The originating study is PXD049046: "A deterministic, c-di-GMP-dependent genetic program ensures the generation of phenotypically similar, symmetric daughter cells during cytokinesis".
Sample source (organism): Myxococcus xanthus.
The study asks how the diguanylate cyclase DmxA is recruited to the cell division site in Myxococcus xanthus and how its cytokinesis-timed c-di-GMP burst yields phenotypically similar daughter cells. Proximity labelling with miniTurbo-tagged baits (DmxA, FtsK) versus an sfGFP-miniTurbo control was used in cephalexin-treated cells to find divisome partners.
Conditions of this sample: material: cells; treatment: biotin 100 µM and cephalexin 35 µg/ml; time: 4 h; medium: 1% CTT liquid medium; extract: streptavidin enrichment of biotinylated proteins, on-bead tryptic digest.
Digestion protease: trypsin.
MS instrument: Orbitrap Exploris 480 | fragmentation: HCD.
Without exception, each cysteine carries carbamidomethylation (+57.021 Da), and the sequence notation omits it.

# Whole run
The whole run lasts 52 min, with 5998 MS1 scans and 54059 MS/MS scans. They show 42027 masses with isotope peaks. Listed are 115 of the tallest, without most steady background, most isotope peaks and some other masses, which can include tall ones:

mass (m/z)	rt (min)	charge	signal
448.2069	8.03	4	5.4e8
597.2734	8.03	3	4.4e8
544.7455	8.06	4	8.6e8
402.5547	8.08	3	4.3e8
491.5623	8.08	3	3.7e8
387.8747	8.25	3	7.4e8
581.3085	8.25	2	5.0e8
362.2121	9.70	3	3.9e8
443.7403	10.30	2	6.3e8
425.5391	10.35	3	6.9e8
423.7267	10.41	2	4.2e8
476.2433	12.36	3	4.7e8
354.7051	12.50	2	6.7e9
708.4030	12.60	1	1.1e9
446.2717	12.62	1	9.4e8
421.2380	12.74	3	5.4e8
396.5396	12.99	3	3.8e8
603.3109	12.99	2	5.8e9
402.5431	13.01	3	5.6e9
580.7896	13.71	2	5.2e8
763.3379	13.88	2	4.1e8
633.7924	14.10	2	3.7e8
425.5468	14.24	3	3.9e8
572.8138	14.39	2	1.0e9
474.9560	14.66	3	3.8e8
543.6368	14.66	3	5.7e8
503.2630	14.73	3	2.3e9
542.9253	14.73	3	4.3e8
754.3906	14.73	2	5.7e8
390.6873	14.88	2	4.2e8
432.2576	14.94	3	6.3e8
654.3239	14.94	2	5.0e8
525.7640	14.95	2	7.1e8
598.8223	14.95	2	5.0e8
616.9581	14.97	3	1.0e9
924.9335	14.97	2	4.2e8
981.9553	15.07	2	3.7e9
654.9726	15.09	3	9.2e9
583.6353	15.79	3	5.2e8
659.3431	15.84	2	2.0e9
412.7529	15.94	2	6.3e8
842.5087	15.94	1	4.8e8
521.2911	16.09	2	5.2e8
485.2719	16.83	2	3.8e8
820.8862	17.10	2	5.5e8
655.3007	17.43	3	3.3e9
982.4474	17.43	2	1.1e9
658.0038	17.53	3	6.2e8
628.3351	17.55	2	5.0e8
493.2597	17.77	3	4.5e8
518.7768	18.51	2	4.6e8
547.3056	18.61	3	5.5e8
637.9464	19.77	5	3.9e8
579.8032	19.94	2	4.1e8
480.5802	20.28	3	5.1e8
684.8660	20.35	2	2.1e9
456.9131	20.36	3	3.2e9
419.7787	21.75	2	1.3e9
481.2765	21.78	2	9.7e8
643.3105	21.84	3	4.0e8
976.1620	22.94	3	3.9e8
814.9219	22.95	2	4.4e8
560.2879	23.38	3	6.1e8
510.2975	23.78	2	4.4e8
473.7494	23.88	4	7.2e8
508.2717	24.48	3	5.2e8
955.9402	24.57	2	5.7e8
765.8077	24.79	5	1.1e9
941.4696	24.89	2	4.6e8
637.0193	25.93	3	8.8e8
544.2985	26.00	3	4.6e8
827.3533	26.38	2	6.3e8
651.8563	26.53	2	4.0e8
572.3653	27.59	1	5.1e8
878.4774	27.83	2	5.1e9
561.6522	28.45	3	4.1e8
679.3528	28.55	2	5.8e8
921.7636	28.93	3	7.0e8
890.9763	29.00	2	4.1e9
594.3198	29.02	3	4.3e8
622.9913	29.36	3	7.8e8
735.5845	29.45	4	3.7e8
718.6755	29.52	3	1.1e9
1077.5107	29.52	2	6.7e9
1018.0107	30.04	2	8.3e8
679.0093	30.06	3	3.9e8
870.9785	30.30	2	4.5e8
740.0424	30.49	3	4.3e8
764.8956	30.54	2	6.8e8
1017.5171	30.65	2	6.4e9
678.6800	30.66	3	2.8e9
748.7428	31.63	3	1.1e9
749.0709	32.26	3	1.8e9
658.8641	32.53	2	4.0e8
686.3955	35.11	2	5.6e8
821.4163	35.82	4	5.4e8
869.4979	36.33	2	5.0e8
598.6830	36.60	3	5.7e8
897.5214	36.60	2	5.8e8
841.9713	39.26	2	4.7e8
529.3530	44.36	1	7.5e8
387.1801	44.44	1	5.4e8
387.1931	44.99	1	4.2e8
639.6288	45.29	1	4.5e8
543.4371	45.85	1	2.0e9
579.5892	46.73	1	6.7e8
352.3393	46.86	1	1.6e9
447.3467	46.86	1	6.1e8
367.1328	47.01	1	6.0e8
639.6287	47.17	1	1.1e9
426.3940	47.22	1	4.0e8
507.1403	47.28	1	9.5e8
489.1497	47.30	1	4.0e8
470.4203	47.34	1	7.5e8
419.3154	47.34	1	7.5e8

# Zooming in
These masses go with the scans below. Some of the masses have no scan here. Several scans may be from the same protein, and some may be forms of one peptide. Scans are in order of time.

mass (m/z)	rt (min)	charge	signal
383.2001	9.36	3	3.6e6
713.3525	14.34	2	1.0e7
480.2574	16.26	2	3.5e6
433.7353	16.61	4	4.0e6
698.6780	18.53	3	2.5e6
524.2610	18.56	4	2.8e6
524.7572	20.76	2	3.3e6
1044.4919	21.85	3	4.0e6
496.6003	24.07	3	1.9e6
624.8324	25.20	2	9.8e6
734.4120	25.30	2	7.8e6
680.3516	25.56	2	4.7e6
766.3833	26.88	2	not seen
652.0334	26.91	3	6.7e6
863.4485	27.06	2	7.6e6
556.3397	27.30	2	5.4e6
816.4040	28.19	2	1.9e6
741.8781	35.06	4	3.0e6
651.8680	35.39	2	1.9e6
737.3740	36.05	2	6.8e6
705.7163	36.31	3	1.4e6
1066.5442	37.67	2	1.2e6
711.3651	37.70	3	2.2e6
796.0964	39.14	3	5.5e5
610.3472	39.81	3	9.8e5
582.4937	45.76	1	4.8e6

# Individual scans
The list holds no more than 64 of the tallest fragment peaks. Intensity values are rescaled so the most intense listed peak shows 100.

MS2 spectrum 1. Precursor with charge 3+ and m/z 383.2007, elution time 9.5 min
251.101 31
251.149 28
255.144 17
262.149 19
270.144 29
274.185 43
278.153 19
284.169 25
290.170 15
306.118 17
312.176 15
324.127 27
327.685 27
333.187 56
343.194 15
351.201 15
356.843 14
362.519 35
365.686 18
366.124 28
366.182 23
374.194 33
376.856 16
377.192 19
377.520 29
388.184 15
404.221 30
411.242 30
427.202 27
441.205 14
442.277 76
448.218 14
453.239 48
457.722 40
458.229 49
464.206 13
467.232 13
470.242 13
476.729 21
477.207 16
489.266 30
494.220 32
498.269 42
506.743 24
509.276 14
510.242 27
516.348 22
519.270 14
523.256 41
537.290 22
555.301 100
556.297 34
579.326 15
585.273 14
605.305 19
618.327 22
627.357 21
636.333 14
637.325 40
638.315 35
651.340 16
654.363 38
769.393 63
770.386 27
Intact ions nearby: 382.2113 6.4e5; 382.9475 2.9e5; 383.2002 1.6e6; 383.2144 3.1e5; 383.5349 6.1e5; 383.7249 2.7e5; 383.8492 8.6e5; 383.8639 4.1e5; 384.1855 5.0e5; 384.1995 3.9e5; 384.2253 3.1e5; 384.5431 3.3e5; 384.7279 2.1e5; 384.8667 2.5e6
Ions assigned:
y2 +VR: 274.185
y3 +H: 411.242
y4 +S: 498.269
y5 +G: 555.301
y5++: 278.153
y6 +V: 654.363
y6++: 327.685
y7 +D: 769.393
y9++ +SY: 510.242
b4: 494.220
y5-H2O: 537.290
y6-NH3: 637.325
y8-H2O++: 457.722
a3: 351.201
prec-H2O+++: 377.192
prec-NH3+++: 377.520
int. SYD: 366.124
What it could be:
#1 KSYDVGSHVR - 99%

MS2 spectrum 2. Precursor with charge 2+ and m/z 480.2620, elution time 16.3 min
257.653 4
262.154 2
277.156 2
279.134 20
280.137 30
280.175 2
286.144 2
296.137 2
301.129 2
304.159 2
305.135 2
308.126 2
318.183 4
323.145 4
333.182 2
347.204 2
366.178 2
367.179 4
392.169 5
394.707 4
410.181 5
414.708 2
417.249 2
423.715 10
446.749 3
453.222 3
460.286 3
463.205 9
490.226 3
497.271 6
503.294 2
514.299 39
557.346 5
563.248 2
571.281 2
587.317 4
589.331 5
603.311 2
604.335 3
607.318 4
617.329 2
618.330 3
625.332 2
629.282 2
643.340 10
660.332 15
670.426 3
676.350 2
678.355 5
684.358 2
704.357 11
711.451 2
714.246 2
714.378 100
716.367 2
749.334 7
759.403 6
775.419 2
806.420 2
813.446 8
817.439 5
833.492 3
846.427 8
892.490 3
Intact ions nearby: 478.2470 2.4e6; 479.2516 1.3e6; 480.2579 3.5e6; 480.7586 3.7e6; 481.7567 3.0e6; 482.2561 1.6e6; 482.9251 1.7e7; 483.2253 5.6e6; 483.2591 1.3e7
Ions assigned:
y4: 490.226
y5 +I: 603.311
y6 +G: 660.332
y7 +V: 759.403
y8 +S: 846.427
y8++: 423.715
b7: 714.378
y8-H2O++: 414.708
What it could be:
#1 LSVGIEDAR - 85%
#2 AALDELATR - 10%
Likely also present: FVAEPLER [z=2] - b3 318.183, y3 417.249, y4 514.299, y5 643.340, y7 813.446

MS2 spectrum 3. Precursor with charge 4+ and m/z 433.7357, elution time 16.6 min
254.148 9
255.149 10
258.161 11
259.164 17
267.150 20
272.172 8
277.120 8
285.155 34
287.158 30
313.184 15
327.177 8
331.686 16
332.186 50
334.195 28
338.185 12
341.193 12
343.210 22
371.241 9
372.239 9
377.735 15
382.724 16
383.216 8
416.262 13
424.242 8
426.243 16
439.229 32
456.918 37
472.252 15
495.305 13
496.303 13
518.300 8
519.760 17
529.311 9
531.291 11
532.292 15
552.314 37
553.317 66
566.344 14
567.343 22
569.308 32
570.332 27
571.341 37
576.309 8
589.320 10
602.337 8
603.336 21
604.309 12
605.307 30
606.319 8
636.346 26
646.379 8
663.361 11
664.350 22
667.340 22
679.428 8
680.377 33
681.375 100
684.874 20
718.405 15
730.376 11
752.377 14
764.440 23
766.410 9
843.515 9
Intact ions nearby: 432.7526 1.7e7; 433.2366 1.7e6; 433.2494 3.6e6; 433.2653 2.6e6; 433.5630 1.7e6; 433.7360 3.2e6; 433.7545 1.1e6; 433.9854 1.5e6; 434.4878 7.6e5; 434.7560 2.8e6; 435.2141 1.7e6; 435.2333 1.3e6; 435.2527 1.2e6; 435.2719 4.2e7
Ions assigned:
y6++: 334.195
y7 +P: 764.440
y7++: 382.724
y12++: 636.346
y13++ +P: 684.874
y13+++: 456.918
y14++ +Y: 766.410
What it could be:
#1 VTYPGLEAHPQHALAK - 90%

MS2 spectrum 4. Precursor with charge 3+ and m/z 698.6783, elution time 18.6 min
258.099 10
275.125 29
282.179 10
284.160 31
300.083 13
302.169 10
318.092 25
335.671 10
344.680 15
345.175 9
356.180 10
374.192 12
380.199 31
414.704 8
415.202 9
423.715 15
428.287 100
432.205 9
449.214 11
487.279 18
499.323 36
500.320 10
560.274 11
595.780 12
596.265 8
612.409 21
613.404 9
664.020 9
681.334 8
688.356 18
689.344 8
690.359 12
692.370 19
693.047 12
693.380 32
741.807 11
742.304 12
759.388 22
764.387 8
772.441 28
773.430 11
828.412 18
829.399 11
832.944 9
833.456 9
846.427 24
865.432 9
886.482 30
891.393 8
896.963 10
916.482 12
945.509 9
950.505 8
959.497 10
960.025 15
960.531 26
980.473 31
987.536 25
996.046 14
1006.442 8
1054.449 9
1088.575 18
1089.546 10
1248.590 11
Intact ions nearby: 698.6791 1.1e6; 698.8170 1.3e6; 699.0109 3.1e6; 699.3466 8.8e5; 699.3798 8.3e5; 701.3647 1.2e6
Ions assigned:
y4: 428.287
y5 +A: 499.323
y6 +L: 612.409
y7 +C: 772.441
y8 +N: 886.482
y9 +T: 987.536
y10 +T: 1088.575
y11 +C: 1248.590
b2 +HH: 275.125
b3 +V: 374.192
b4 +I: 487.279
b6 +SN: 688.356
b6++: 344.680
b7 +A: 759.388
b7++: 380.199
b8 +S: 846.427
b8++: 423.715
b9 +C: 1006.442
b13++: 741.807
b3-H2O: 356.180
b6-H2O++: 335.671
b8-H2O: 828.412
b8-NH3: 829.399
b8-H2O++: 414.704
b8-NH3++: 415.202
b11-H2O++: 595.780
b11-NH3++: 596.265
int. LAP: 282.179
b13++ 13C: 742.304
What it could be:
#1 HHVISNASCTTNCLAPIAK - 99%

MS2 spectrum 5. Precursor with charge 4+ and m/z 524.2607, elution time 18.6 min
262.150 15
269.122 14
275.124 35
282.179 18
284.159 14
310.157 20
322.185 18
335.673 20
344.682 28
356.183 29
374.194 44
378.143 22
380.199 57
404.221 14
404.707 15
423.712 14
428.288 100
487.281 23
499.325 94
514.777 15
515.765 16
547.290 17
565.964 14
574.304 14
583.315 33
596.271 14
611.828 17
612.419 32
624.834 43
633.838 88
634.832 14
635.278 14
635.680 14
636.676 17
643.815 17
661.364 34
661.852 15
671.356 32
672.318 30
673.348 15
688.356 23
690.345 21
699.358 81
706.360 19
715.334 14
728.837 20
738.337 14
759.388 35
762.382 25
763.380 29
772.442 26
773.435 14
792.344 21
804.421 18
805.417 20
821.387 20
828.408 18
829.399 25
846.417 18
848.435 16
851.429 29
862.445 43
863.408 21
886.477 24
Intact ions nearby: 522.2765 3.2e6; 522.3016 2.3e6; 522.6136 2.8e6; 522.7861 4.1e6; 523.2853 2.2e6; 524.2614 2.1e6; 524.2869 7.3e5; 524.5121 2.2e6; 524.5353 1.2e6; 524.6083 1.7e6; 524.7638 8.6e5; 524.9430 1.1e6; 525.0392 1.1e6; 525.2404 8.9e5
Same neutral mass as scan 4, in a different charge state and at about the same time. Recurring here: that scan's b7++, b8, b8++, y4, y5, y6, y7 and y8.
Ions assigned:
y4: 428.288
y5 +A: 499.325
y6 +L: 612.419
y7 +C: 772.442
y8 +N: 886.477
b2 +HH: 275.124
b3 +V: 374.194
b4 +I: 487.281
b5 +S: 574.304
b6 +N: 688.356
b6++: 344.682
b7 +A: 759.388
b7++: 380.199
b8 +S: 846.417
b8++: 423.712
b3-H2O: 356.183
b6-H2O++: 335.673
b8-H2O: 828.408
b8-NH3: 829.399
b11-NH3++: 596.271
int. LAP: 282.179
What it could be:
#1 HHVISNASCTTNCLAPIAK - 99%

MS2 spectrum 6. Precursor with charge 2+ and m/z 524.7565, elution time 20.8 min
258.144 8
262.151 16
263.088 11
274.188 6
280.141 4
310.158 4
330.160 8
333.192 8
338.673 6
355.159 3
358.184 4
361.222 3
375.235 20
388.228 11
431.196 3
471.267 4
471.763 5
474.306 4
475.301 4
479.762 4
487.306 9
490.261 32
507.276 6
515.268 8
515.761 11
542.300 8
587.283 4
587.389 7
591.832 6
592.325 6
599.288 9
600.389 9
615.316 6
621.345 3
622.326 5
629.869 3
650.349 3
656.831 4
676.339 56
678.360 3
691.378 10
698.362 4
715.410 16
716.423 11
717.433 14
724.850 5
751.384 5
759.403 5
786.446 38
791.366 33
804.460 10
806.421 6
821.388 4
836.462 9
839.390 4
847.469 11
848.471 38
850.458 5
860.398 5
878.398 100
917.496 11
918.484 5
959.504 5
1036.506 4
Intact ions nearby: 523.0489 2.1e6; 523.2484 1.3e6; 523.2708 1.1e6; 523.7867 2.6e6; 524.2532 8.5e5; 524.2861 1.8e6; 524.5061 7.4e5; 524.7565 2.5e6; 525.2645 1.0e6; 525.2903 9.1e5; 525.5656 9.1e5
Ions assigned:
y2 +SR: 262.151
y3 +I: 375.235
y4 +D: 490.261
y5 +W: 676.339
y5++: 338.673
y6 +D: 791.366
y7 +S: 878.398
b3 +GLS: 258.144
y5-NH3++: 330.160
b4-H2O: 355.159
What it could be:
#1 GLSDWDISR - 99%

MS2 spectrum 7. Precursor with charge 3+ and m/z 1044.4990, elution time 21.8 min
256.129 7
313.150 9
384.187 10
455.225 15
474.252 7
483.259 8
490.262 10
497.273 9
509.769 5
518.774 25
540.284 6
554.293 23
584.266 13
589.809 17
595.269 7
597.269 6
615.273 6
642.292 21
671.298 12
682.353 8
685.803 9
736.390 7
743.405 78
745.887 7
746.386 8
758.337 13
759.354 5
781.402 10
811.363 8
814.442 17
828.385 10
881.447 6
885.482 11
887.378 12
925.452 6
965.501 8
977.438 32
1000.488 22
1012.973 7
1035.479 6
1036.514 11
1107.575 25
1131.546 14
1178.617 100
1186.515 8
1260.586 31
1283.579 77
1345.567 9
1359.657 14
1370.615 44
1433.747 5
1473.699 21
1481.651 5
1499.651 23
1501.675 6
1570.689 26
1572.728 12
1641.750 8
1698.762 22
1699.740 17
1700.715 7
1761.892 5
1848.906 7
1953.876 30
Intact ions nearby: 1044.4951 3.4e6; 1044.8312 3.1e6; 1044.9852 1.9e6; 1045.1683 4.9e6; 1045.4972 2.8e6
Ions assigned:
y5: 595.269
y6 +Y: 758.337
y7 +E: 887.378
y10 +GEI: 1186.515
y11 +P: 1283.579
y11++: 642.292
y12 +S: 1370.615
y12++: 685.803
y13 +E: 1499.651
y14 +A: 1570.689
y15 +A: 1641.750
y16 +G: 1698.762
y19 +PSA: 1953.876
y19++: 977.438
y20++ +A: 1012.973
b5: 497.273
b8 +PAA: 736.390
b10 +TQ: 965.501
b10++: 483.259
b11++ +A: 518.774
b12 +A: 1107.575
b12++: 554.293
b13 +A: 1178.617
b13++: 589.809
b16 +PSA: 1433.747
b17++ +G: 745.887
b18++ +A: 781.402
b20 +AE: 1761.892
b20++: 881.447
b21 +S: 1848.906
y13-H2O: 1481.651
b10-H2O++: 474.252
b11-H2O++: 509.769
b27-NH3++: 1260.586
int. APS: 256.129
int. PSAG: 313.150
int. PSAGA: 384.187
int. PSAGAA: 455.225
b17++ 13C: 746.386
What it could be:
#1 KPAEAPAATQAAAPSAGAAESPGEIEYDDFAK - 99%

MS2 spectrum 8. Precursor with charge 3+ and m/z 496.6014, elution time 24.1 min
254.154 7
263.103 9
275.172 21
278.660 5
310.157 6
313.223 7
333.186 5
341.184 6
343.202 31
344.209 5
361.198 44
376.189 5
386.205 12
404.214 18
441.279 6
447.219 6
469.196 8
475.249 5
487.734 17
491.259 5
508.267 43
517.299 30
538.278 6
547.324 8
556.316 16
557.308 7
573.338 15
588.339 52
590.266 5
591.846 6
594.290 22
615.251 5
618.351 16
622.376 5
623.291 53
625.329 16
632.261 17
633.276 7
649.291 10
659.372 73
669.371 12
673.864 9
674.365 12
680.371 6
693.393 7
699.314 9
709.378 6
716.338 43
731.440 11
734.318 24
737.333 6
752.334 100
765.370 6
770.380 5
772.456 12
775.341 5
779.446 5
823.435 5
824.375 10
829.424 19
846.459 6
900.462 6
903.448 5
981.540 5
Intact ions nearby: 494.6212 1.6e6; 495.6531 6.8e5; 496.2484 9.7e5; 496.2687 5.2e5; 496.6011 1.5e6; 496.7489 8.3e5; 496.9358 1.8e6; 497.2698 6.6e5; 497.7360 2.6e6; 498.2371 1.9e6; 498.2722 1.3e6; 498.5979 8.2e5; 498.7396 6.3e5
Ions assigned:
y3 +GAK: 275.172
y4 +E: 404.214
y5 +L: 517.299
y6 +A: 588.339
y7 +A: 659.372
y8 +L: 772.456
b3 +KAL: 313.223
b4 +Q: 441.279
b5 +D: 556.316
b5++: 278.660
b6 +C: 716.338
b7 +L: 829.424
b8 +A: 900.462
y4-H2O: 386.205
b6-NH3: 699.314
What it could be:
#1 KALQDCLAALEGAK - 99%

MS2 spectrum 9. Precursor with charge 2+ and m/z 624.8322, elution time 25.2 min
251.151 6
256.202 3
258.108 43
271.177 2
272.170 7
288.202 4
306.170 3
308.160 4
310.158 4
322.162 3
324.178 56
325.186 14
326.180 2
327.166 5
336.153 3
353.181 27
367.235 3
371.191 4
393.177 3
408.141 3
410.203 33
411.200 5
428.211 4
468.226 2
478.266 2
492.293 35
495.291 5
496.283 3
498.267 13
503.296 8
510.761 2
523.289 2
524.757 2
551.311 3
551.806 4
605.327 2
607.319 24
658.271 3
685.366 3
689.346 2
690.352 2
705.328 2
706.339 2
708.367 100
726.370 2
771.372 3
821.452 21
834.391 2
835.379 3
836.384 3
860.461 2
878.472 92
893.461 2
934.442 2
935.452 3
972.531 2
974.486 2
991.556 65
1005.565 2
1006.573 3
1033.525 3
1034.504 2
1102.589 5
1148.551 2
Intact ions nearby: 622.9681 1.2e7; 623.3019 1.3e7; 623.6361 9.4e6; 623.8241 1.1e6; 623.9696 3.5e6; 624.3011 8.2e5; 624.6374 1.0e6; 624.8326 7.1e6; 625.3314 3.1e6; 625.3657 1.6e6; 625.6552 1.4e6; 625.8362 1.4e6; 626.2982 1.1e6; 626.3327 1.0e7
Ions assigned:
y2 +IR: 288.202
y4 +GF: 492.293
y5 +D: 607.319
y6 +T: 708.367
y7 +I: 821.452
y8 +G: 878.472
y9 +L: 991.556
y9++: 496.283
b2 +EQ: 258.108
b3 +L: 371.191
b4 +G: 428.211
y2-NH3: 271.177
y6-H2O: 690.352
y8-H2O: 860.461
y10-NH3: 1102.589
y10-H2O++: 551.311
b3-H2O: 353.181
b4-H2O: 410.203
b5-H2O: 523.289
What it could be:
#1 EQLGITDGFIR - 99%

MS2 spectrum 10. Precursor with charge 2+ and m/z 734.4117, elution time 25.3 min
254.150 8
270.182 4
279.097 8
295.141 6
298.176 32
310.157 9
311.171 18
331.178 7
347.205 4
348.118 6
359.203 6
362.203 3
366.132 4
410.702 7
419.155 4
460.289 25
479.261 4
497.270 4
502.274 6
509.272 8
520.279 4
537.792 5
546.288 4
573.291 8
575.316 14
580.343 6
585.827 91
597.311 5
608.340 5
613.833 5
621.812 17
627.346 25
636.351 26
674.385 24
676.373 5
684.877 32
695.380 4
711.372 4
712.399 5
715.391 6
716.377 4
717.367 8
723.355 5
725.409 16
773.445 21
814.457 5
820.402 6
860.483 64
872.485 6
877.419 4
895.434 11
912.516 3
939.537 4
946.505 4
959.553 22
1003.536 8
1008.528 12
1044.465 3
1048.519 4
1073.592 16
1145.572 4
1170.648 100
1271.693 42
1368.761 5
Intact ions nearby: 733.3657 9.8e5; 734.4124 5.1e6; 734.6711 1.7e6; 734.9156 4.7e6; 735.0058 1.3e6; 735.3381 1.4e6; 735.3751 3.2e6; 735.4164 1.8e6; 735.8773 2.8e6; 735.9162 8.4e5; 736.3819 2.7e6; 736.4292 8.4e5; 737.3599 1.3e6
Ions assigned:
y7: 773.445
y8 +S: 860.483
y9 +V: 959.553
y10 +N: 1073.592
y11 +P: 1170.648
y12 +T: 1271.693
y13 +P: 1368.761
b3 +VPT: 298.176
b5 +PN: 509.272
b6 +V: 608.340
b7 +S: 695.380
a3: 270.182
prec-H2O++: 725.409
int. PNV: 311.171
What it could be:
#1 VPTPNVSLVDLTVN - 90%

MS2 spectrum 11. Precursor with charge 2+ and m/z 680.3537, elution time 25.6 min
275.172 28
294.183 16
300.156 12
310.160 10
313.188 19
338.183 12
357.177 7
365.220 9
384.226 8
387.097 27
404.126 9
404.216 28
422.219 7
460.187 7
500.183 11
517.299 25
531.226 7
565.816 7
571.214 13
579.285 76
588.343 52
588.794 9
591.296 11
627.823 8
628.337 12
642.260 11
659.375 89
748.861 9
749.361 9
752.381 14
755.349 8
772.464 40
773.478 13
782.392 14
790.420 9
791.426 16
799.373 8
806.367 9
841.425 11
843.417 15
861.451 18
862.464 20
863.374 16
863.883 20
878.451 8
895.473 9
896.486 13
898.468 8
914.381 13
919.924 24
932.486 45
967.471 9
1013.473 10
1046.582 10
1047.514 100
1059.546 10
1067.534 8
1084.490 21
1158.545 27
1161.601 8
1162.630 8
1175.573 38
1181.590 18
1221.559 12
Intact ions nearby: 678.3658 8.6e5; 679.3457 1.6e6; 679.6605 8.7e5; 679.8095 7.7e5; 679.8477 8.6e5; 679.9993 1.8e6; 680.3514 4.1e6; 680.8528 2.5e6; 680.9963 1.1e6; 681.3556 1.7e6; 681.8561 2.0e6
Against scan 8, the neutral mass is about 128.09 Da lighter. Recurring here: scan 8's y3, y4, y5, y6, y7 and y8. Shifted by that mass: scan 8's b4 to 313.188 (b3 here).
Ions assigned:
y3 +GAK: 275.172
y4 +E: 404.216
y5 +L: 517.299
y6 +A: 588.343
y7 +A: 659.375
y8 +L: 772.464
y9 +C: 932.486
y10 +D: 1047.514
y11 +Q: 1175.573
b3 +ALQ: 313.188
b8: 843.417
y11-NH3: 1158.545
y11-H2O++: 579.285
b5-NH3: 571.214
b7-NH3: 755.349
b10-H2O: 1067.534
int. LEG: 300.156
int. LQD: 357.177
int. QDC: 404.126
int. DCLA: 460.187
What it could be:
#1 ALQDCLAALEGAK - 99%

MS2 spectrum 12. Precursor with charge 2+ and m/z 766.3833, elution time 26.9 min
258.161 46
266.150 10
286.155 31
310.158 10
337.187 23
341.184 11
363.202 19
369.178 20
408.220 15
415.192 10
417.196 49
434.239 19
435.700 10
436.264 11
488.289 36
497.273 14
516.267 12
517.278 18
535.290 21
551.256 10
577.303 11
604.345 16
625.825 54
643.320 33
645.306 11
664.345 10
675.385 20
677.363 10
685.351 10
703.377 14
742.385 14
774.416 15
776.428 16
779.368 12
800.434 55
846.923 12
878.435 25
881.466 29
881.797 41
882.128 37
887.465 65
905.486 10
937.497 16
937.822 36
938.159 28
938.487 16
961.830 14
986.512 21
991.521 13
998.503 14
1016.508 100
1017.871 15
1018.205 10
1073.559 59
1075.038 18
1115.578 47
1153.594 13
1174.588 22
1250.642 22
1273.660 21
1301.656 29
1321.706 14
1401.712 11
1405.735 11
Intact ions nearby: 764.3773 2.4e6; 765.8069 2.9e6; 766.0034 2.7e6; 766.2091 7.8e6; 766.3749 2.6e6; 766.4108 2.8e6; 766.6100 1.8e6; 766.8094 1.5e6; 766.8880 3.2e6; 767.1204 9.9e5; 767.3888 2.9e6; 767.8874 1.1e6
Ions assigned:
y4: 488.289
y6 +TN: 703.377
y7 +P: 800.434
y8 +S: 887.465
y9 +E: 1016.508
y10 +V: 1115.578
y11 +W: 1301.656
b3 +MVW: 417.196
b4 +V: 516.267
b5 +E: 645.306
y9-H2O: 998.503
What it could be:
#1 MVWVESPTNPMLK - 99%
Likely also present: VAAPPPAATPAAPAPAAEKPVEKPGHQVTSPFVGTFYR [z=5] - b7 604.345, y5 643.320, b8 675.385, y6 742.385, b9 776.428, y8 986.512, y10 1174.588, y11 1273.660, y12 1401.712

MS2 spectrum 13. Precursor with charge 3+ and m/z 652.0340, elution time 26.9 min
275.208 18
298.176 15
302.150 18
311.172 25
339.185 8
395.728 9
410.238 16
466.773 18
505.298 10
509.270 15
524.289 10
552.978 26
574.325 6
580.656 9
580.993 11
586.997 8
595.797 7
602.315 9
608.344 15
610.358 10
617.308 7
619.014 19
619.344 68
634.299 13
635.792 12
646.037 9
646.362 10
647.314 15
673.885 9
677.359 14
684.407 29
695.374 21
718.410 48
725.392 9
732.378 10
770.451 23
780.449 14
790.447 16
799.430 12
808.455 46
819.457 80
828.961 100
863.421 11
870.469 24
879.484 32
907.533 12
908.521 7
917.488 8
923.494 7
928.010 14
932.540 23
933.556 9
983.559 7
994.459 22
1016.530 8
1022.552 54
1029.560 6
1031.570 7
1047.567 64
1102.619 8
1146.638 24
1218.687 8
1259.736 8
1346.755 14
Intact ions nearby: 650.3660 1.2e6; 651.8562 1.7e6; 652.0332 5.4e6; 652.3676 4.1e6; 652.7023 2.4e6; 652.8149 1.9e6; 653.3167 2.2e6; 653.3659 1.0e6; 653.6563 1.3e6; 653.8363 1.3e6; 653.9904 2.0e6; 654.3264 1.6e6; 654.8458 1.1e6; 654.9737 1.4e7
Relative to scan 10, the neutral mass is about 486.27 Da heavier. Recurring here: that scan's b3, b5, b6 and b7. Moved by the same mass: scan 10's y7 to 1259.736 (y11 here), y8 to 1346.755 (y12 here).
Ions assigned:
y2 +KK: 275.208
y4 +TE: 505.298
y5 +N: 619.344
y6 +V: 718.410
y7 +T: 819.457
y7++: 410.238
y8 +L: 932.540
y8++: 466.773
y9 +D: 1047.567
y9++: 524.289
y10 +V: 1146.638
y11 +L: 1259.736
y12 +S: 1346.755
y12++: 673.885
y15++ +PNV: 828.961
y15+++: 552.978
y16++ +T: 879.484
y17++ +P: 928.010
y17+++: 619.014
b3 +VPT: 298.176
b5 +PN: 509.270
b6 +V: 608.344
b7 +S: 695.374
b8 +L: 808.455
b9 +V: 907.533
b10 +D: 1022.552
y5-NH3: 602.315
y9-H2O: 1029.560
y16-H2O++: 870.469
b7-H2O: 677.359
b8-H2O: 790.447
b12-H2O: 1218.687
prec-H2O+++: 646.037
prec-NH3+++: 646.362
int. PNV: 311.172
int. PNVSLV: 610.358
What it could be:
#1 VPTPNVSLVDLTVNTEKK - 99%

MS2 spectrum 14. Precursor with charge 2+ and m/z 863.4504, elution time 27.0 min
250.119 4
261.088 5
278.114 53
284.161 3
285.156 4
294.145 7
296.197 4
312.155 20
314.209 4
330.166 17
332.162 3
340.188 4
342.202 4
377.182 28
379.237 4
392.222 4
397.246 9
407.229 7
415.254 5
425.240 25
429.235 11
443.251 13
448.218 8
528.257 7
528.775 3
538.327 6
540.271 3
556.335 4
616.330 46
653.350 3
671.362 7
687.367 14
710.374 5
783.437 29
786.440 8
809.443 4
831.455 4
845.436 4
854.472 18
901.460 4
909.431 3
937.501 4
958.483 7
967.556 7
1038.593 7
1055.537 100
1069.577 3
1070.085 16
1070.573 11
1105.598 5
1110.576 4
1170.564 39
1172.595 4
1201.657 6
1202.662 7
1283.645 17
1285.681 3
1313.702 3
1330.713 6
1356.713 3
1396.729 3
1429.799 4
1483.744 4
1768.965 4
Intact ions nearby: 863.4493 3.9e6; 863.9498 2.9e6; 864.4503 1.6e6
Ions assigned:
y6: 616.330
y7 +A: 687.367
y8 +V: 786.440
y9 +D: 901.460
y10 +G: 958.483
y11 +P: 1055.537
y12 +D: 1170.564
y13 +L: 1283.645
y14 +L: 1396.729
b3 +ELS: 330.166
b4 +L: 443.251
b5 +L: 556.335
b6 +D: 671.362
b11: 1110.576
b3-H2O: 312.155
b4-H2O: 425.240
b5-H2O: 538.327
b6-H2O: 653.350
a4: 415.254
int. LSL-H2O: 296.197
int. LSL: 314.209
int. LLD: 342.202
int. SLLD: 429.235
What it could be:
#1 ELSLLDPGDVAPGSEVK - 99%

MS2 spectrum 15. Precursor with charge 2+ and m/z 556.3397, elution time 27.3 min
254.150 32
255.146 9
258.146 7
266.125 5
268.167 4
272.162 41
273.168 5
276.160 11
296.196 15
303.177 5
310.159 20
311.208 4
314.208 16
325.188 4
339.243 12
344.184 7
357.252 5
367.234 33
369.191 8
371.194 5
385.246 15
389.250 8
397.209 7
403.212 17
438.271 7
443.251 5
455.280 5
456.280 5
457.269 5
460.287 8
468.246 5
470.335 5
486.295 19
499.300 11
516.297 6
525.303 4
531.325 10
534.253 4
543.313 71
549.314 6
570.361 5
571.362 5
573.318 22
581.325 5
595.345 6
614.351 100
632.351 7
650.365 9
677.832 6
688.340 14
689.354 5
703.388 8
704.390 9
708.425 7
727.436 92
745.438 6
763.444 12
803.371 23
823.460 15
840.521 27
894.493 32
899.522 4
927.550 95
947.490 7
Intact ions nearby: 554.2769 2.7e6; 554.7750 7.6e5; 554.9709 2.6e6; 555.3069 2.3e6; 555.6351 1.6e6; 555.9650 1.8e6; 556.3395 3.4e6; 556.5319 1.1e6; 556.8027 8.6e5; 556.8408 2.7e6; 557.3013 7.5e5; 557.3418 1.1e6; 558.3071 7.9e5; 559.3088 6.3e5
Ions assigned:
y2 +EK: 276.160
y4 +PL: 486.295
y5 +G: 543.313
y6 +A: 614.351
y7 +L: 727.436
y8 +L: 840.521
y9 +S: 927.550
b3 +ALS: 272.162
b4 +L: 385.246
y2-H2O: 258.146
y5-H2O: 525.303
y9-H2O++: 455.280
b3-H2O: 254.150
b4-H2O: 367.234
a4: 357.252
int. GPL: 268.167
int. LSL-H2O: 296.196
int. LSL: 314.208
int. GPLE: 397.209
What it could be:
#1 ALSLLAGPLEK - 99%

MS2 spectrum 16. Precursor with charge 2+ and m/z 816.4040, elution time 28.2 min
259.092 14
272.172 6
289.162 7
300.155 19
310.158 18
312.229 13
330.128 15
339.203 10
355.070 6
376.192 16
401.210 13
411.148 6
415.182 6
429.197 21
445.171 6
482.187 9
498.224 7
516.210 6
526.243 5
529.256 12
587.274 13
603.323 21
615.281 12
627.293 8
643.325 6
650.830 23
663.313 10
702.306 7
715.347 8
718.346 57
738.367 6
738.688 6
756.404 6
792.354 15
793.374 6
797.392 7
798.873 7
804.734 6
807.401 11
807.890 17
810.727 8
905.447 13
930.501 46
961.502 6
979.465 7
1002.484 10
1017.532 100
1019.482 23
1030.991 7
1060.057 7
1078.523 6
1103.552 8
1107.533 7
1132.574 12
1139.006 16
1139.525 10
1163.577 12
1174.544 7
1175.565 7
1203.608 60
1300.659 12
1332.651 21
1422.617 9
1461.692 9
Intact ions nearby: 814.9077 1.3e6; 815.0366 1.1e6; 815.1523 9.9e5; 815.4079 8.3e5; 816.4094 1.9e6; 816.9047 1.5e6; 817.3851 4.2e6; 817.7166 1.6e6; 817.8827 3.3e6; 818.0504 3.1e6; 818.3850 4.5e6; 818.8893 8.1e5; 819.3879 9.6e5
Ions assigned:
y3 +GGR: 289.162
y4 +S: 376.192
y6 +NL: 603.323
y7 +D: 718.346
y9 +LV: 930.501
y10 +S: 1017.532
y11 +W: 1203.608
y12 +E: 1332.651
y13 +E: 1461.692
b3 +VAE: 300.155
b4 +E: 429.197
b5 +W: 615.281
b6 +S: 702.306
b7-H2O: 797.392
prec-H2O++: 807.401
prec-NH3++: 807.890
int. EE: 259.092
int. AEE: 330.128
int. EEW: 445.171
int. AEEW: 516.210
What it could be:
#1 VAEEWSLVDNLSGGR - 99%

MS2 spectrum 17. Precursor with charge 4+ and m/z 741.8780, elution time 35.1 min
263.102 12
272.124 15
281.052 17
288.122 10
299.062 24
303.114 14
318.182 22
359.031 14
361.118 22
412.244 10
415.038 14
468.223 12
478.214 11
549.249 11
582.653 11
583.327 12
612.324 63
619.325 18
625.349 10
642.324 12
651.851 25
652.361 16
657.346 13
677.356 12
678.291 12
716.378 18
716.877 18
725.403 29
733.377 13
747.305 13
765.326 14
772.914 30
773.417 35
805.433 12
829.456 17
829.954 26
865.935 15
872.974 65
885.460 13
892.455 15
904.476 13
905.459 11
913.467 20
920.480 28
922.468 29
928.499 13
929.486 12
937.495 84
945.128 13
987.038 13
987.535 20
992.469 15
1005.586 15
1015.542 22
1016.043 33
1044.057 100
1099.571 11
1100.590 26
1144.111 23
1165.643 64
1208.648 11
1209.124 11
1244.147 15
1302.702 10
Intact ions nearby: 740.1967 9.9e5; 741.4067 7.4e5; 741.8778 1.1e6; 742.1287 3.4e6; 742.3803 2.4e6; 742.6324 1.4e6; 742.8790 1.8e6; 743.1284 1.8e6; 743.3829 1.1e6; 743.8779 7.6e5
Ions assigned:
y11: 1165.643
y11++: 583.327
y12 +H: 1302.702
y12++: 651.851
y13++ +E: 716.378
y14++ +I: 772.914
y15++ +L: 829.456
y16++ +S: 872.974
y17++ +E: 937.495
y18++ +V: 987.038
y19++ +G: 1015.542
y19+++: 677.356
y20++ +G: 1044.057
y21++ +L: 1100.590
y22++ +S: 1144.111
y23++ +E: 1208.648
y24++ +A: 1244.147
b3 +VFA: 318.182
b4 +C: 478.214
b5 +A: 549.249
b6 +E: 678.291
b7 +S: 765.326
b10 +LGG: 992.469
y17-H2O++: 928.499
b7-H2O: 747.305
int. AES: 288.122
int. ACA: 303.114
int. CAE: 361.118
y13++ 13C: 716.877
y14++ 13C: 773.417
y15++ 13C: 829.954
y18++ 13C: 987.535
y19++ 13C: 1016.043
What it could be:
#1 VFACAESLGGVESLIEHPAIMTHASIPK - 99%

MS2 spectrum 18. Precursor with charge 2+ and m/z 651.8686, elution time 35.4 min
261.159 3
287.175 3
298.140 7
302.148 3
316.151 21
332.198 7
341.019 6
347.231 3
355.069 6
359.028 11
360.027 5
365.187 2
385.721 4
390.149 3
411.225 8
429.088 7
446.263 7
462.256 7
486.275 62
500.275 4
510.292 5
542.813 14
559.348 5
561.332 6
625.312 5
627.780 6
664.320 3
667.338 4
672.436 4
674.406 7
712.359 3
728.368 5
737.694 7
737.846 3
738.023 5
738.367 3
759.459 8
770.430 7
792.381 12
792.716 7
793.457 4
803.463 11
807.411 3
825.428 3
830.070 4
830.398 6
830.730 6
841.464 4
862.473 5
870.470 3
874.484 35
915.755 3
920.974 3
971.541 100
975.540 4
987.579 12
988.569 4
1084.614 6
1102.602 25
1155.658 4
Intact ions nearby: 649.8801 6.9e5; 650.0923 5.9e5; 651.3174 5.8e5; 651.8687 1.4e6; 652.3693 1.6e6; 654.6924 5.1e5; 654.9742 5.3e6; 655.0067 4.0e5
Ions assigned:
y3 +SLK: 347.231
y4 +D: 462.256
y5 +V: 561.332
y6 +L: 674.406
y7 +E: 803.463
y8 +A: 874.484
y9 +P: 971.541
y9++: 486.275
y10 +L: 1084.614
y10++: 542.813
y11 +A: 1155.658
b3 +FAL: 332.198
int. PAE: 298.140
int. LPAE: 411.225
int. PAELV: 510.292
What it could be:
#1 FALPAELVDSLK - 99%
Likely also present: SLDLDSIIAEVK [z=2] - b3 316.151, y4 446.263, y5 559.348, y7 759.459, y9 987.579, y10 1102.602

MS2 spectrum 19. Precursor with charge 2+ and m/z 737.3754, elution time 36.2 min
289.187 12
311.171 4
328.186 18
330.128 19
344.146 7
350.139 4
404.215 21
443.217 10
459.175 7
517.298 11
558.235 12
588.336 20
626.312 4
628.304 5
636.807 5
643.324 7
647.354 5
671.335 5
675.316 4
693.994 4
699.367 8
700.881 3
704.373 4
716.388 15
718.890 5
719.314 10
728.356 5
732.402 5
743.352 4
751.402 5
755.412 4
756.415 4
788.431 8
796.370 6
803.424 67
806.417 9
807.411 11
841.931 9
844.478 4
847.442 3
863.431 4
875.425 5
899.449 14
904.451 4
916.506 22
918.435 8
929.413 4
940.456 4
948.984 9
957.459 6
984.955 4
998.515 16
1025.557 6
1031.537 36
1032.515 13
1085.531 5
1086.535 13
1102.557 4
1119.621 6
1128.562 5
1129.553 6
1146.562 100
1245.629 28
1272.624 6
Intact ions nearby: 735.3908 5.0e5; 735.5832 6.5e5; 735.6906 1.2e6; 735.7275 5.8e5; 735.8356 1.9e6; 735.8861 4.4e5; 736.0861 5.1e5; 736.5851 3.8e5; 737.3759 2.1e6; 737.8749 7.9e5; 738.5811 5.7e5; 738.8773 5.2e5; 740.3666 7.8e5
Ions assigned:
y3 +AAK: 289.187
y4 +D: 404.215
y5 +L: 517.298
y6 +A: 588.336
y7 +Q: 716.388
y8 +S: 803.424
y9 +L: 916.506
y10 +D: 1031.537
y11 +D: 1146.562
y12 +V: 1245.629
b3 +DLV: 328.186
b4 +D: 443.217
b5 +D: 558.235
b9: 957.459
y7-NH3: 699.367
y11-H2O: 1128.562
int. VDD: 330.128
int. DDL: 344.146
What it could be:
#1 DLVDDLSQALDAAK - 99%

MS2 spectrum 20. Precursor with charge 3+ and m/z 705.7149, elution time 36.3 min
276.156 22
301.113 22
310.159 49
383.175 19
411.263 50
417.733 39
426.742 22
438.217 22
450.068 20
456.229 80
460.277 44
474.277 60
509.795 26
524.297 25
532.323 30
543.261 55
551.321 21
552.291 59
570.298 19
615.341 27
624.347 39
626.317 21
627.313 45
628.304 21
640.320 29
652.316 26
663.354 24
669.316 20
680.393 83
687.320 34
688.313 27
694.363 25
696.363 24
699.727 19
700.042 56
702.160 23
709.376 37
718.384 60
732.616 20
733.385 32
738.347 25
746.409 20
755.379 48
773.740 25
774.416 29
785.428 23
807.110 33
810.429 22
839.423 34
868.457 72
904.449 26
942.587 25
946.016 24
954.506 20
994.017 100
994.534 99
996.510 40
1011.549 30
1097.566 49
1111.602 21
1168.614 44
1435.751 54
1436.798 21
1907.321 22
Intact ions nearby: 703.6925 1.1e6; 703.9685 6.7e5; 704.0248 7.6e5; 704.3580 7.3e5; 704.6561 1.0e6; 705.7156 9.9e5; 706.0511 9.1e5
Ions assigned:
y2 +EK: 276.156
y4 +FF: 570.298
y5 +G: 627.313
y6 +Q: 755.379
y7 +L: 868.457
y8 +Q: 996.510
y9 +T: 1097.566
y10 +A: 1168.614
y13 +PGL: 1435.751
y13++: 718.384
y18++: 994.017
b6: 680.393
b8++ +PG: 417.733
b9++ +L: 474.277
b10++ +A: 509.795
b12++ +TQ: 624.347
y4-H2O: 552.291
y6-NH3: 738.347
y13-H2O++: 709.376
b6-NH3: 663.354
b11-H2O++: 551.321
b12-H2O++: 615.341
prec-H2O+++: 699.727
prec-NH3+++: 700.042
What it could be:
#1 KPGFIHPGLATQLQGFFEK - 50%
#2 KPGFLHPGLATQLQGFFEK - 50%

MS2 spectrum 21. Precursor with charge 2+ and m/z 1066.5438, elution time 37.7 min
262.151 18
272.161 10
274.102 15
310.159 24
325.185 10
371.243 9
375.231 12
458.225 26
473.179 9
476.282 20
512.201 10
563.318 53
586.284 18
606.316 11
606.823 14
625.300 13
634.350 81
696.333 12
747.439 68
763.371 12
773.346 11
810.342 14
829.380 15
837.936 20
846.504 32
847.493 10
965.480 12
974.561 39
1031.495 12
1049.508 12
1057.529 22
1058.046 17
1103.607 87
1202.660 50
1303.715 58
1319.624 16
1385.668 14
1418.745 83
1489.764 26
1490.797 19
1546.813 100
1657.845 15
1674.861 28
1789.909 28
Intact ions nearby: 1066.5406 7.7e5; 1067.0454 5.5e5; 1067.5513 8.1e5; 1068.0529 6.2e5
Ions assigned:
y2 +SR: 262.151
y3 +L: 375.231
y4 +T: 476.282
y5 +S: 563.318
y6 +A: 634.350
y7 +I: 747.439
y8 +V: 846.504
y9 +Q: 974.561
y10 +E: 1103.607
y11 +V: 1202.660
y12 +T: 1303.715
y13 +D: 1418.745
y14 +A: 1489.764
y15 +G: 1546.813
y16 +Q: 1674.861
y16++: 837.936
y17 +D: 1789.909
b3 +LAS: 272.161
b5 +AD: 458.225
b6 +Q: 586.284
b9 +GAD: 829.380
b14: 1385.668
y16-NH3: 1657.845
y19-H2O++: 965.480
b4-H2O: 325.185
b7-H2O: 625.300
b8-H2O: 696.333
prec-H2O++: 1057.529
prec-NH3++: 1058.046
int. SAD: 274.102
What it could be:
#1 LASADQGADTVEQVIASTLSR - 99%

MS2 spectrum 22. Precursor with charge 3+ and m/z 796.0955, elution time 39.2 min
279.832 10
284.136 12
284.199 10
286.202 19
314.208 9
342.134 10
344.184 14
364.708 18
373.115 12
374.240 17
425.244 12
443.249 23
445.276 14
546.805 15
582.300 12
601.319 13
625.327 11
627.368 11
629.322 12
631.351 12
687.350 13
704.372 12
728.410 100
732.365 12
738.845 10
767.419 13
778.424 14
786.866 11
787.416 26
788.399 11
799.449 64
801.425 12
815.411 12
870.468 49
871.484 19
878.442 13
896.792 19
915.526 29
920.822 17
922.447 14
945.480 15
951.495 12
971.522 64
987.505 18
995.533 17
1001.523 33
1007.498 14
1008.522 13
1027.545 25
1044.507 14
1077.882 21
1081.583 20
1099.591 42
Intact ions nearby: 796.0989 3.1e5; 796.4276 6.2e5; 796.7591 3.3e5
Ions assigned:
y3 +QVK: 374.240
y4 +A: 445.276
y5 +W: 631.351
y6 +P: 728.410
y6++: 364.708
y7 +A: 799.449
y9 +TA: 971.522
y10 +Q: 1099.591
y15++: 801.425
b3 +VIT: 314.208
b4 +E: 443.249
b6 +IA: 627.368
b11: 1027.545
y10-H2O: 1081.583
b4-H2O: 425.244
b8-H2O: 767.419
int. ITE: 344.184
int. PWAQV: 582.300
What it could be:
#1 VITEIASAANGFLQTAAPWAQVK - 99%

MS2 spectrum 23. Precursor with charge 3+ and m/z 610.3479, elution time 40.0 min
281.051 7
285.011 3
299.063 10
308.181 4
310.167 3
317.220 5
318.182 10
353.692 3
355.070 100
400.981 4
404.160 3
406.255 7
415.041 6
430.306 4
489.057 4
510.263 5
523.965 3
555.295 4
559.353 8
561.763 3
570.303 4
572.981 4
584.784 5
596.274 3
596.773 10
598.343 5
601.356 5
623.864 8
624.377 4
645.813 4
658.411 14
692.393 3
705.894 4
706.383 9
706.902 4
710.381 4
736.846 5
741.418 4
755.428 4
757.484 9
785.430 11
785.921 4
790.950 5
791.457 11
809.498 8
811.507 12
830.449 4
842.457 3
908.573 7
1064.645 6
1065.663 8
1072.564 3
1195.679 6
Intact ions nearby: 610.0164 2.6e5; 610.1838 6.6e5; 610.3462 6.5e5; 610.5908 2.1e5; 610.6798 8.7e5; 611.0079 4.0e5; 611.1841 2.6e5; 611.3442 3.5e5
Ions assigned:
y3 +LGK: 317.220
y4 +L: 430.306
y5 +E: 559.353
y6 +V: 658.411
y7 +V: 757.484
y11++: 601.356
b7: 741.418
b8 +T: 842.457
b10 +TE: 1072.564
What it could be:
#1 GLVDKDLTTEVVELLGK - 90%

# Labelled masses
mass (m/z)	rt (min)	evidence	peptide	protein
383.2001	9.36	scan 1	KSYDVGSHVR	PilZ domain-containing protein (Q1D3N8)
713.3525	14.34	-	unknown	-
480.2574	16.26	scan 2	LSVGIEDAR	Cys/Met metabolism PLP-dependent enzyme (Q1DAQ9)
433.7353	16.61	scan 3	VTYPGLEAHPQHALAK	Cys/Met metabolism PLP-dependent enzyme (Q1DAQ9)
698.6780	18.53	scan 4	HHVISNASCTTNCLAPIAK	Glyceraldehyde-3-phosphate dehydrogenase (A0A4Y6ATE4)
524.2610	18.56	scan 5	HHVISNASCTTNCLAPIAK	Glyceraldehyde-3-phosphate dehydrogenase (A0A4Y6ATE4)
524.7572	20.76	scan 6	GLSDWDISR	metG
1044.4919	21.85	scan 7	KPAEAPAATQAAAPSAGAAESPGEIEYDDFAK	metG
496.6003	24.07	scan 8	KALQDCLAALEGAK	Cys/Met metabolism PLP-dependent enzyme (Q1DAQ9)
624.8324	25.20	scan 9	EQLGITDGFIR	Cys/Met metabolism PLP-dependent enzyme (Q1DAQ9)
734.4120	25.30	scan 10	VPTPNVSLVDLTVN	Glyceraldehyde-3-phosphate dehydrogenase (A0A4Y6ATE4)
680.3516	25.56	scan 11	ALQDCLAALEGAK	Cys/Met metabolism PLP-dependent enzyme (Q1DAQ9)
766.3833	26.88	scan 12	MVWVESPTNPMLK	Cys/Met metabolism PLP-dependent enzyme (Q1DAQ9)
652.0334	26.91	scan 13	VPTPNVSLVDLTVNTEKK	Glyceraldehyde-3-phosphate dehydrogenase (A0A4Y6ATE4)
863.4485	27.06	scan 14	ELSLLDPGDVAPGSEVK	metG
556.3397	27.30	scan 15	ALSLLAGPLEK	metG
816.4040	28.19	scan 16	VAEEWSLVDNLSGGR	Peptide synthetase (A0AAE6KTM0)
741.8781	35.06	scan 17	VFACAESLGGVESLIEHPAIMTHASIPK	Cys/Met metabolism PLP-dependent enzyme (Q1DAQ9)
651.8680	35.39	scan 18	FALPAELVDSLK	Peptide synthetase (A0AAE6KTM0)
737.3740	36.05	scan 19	DLVDDLSQALDAAK	Cys/Met metabolism PLP-dependent enzyme (Q1DAQ9)
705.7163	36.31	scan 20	KPGFIHPGLATQLQGFFEK (I or L uncertain)	metG
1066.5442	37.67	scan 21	LASADQGADTVEQVIASTLSR	Flagellar motor protein MotA (A0AAE6KVB9)
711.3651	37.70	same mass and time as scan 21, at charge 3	LASADQGADTVEQVIASTLSR	Flagellar motor protein MotA (A0AAE6KVB9)
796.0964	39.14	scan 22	VITEIASAANGFLQTAAPWAQVK	metG
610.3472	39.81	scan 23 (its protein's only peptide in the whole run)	GLVDKDLTTEVVELLGK	Phosphomannomutase/phosphoglucomutase (A0A4Y6CH81) (rests on one peptide)
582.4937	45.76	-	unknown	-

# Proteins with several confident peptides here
- Scans 2, 3, 8, 9, 11, 12, 17 and 19: 8 peptides of Cys/Met metabolism PLP-dependent enzyme (MXAN_2035, Q1DAQ9). These scans cover residues 53-66, 137-149, 272-287, 317-344 and 348-381 of its 381 residues.
- Scans 4, 5, 10 and 13: 3 peptides of Glyceraldehyde-3-phosphate dehydrogenase (BHS09_13545, A0A4Y6ATE4). These scans cover residues 145-163 and 235-252 of its 336 residues.
- Scans 6, 7, 14, 15, 20 and 22: 6 peptides of Methionine--tRNA ligase (metG, Q1D8K2). These scans cover residues 205-232, 395-405, 445-467, 574-605 and 687-703 of its 703 residues.
- Scans 16 and 18: 2 peptides of Peptide synthetase (BHS09_22440, A0AAE6KTM0). These scans cover residues 934-945 and 1493-1507 of its 2154 residues.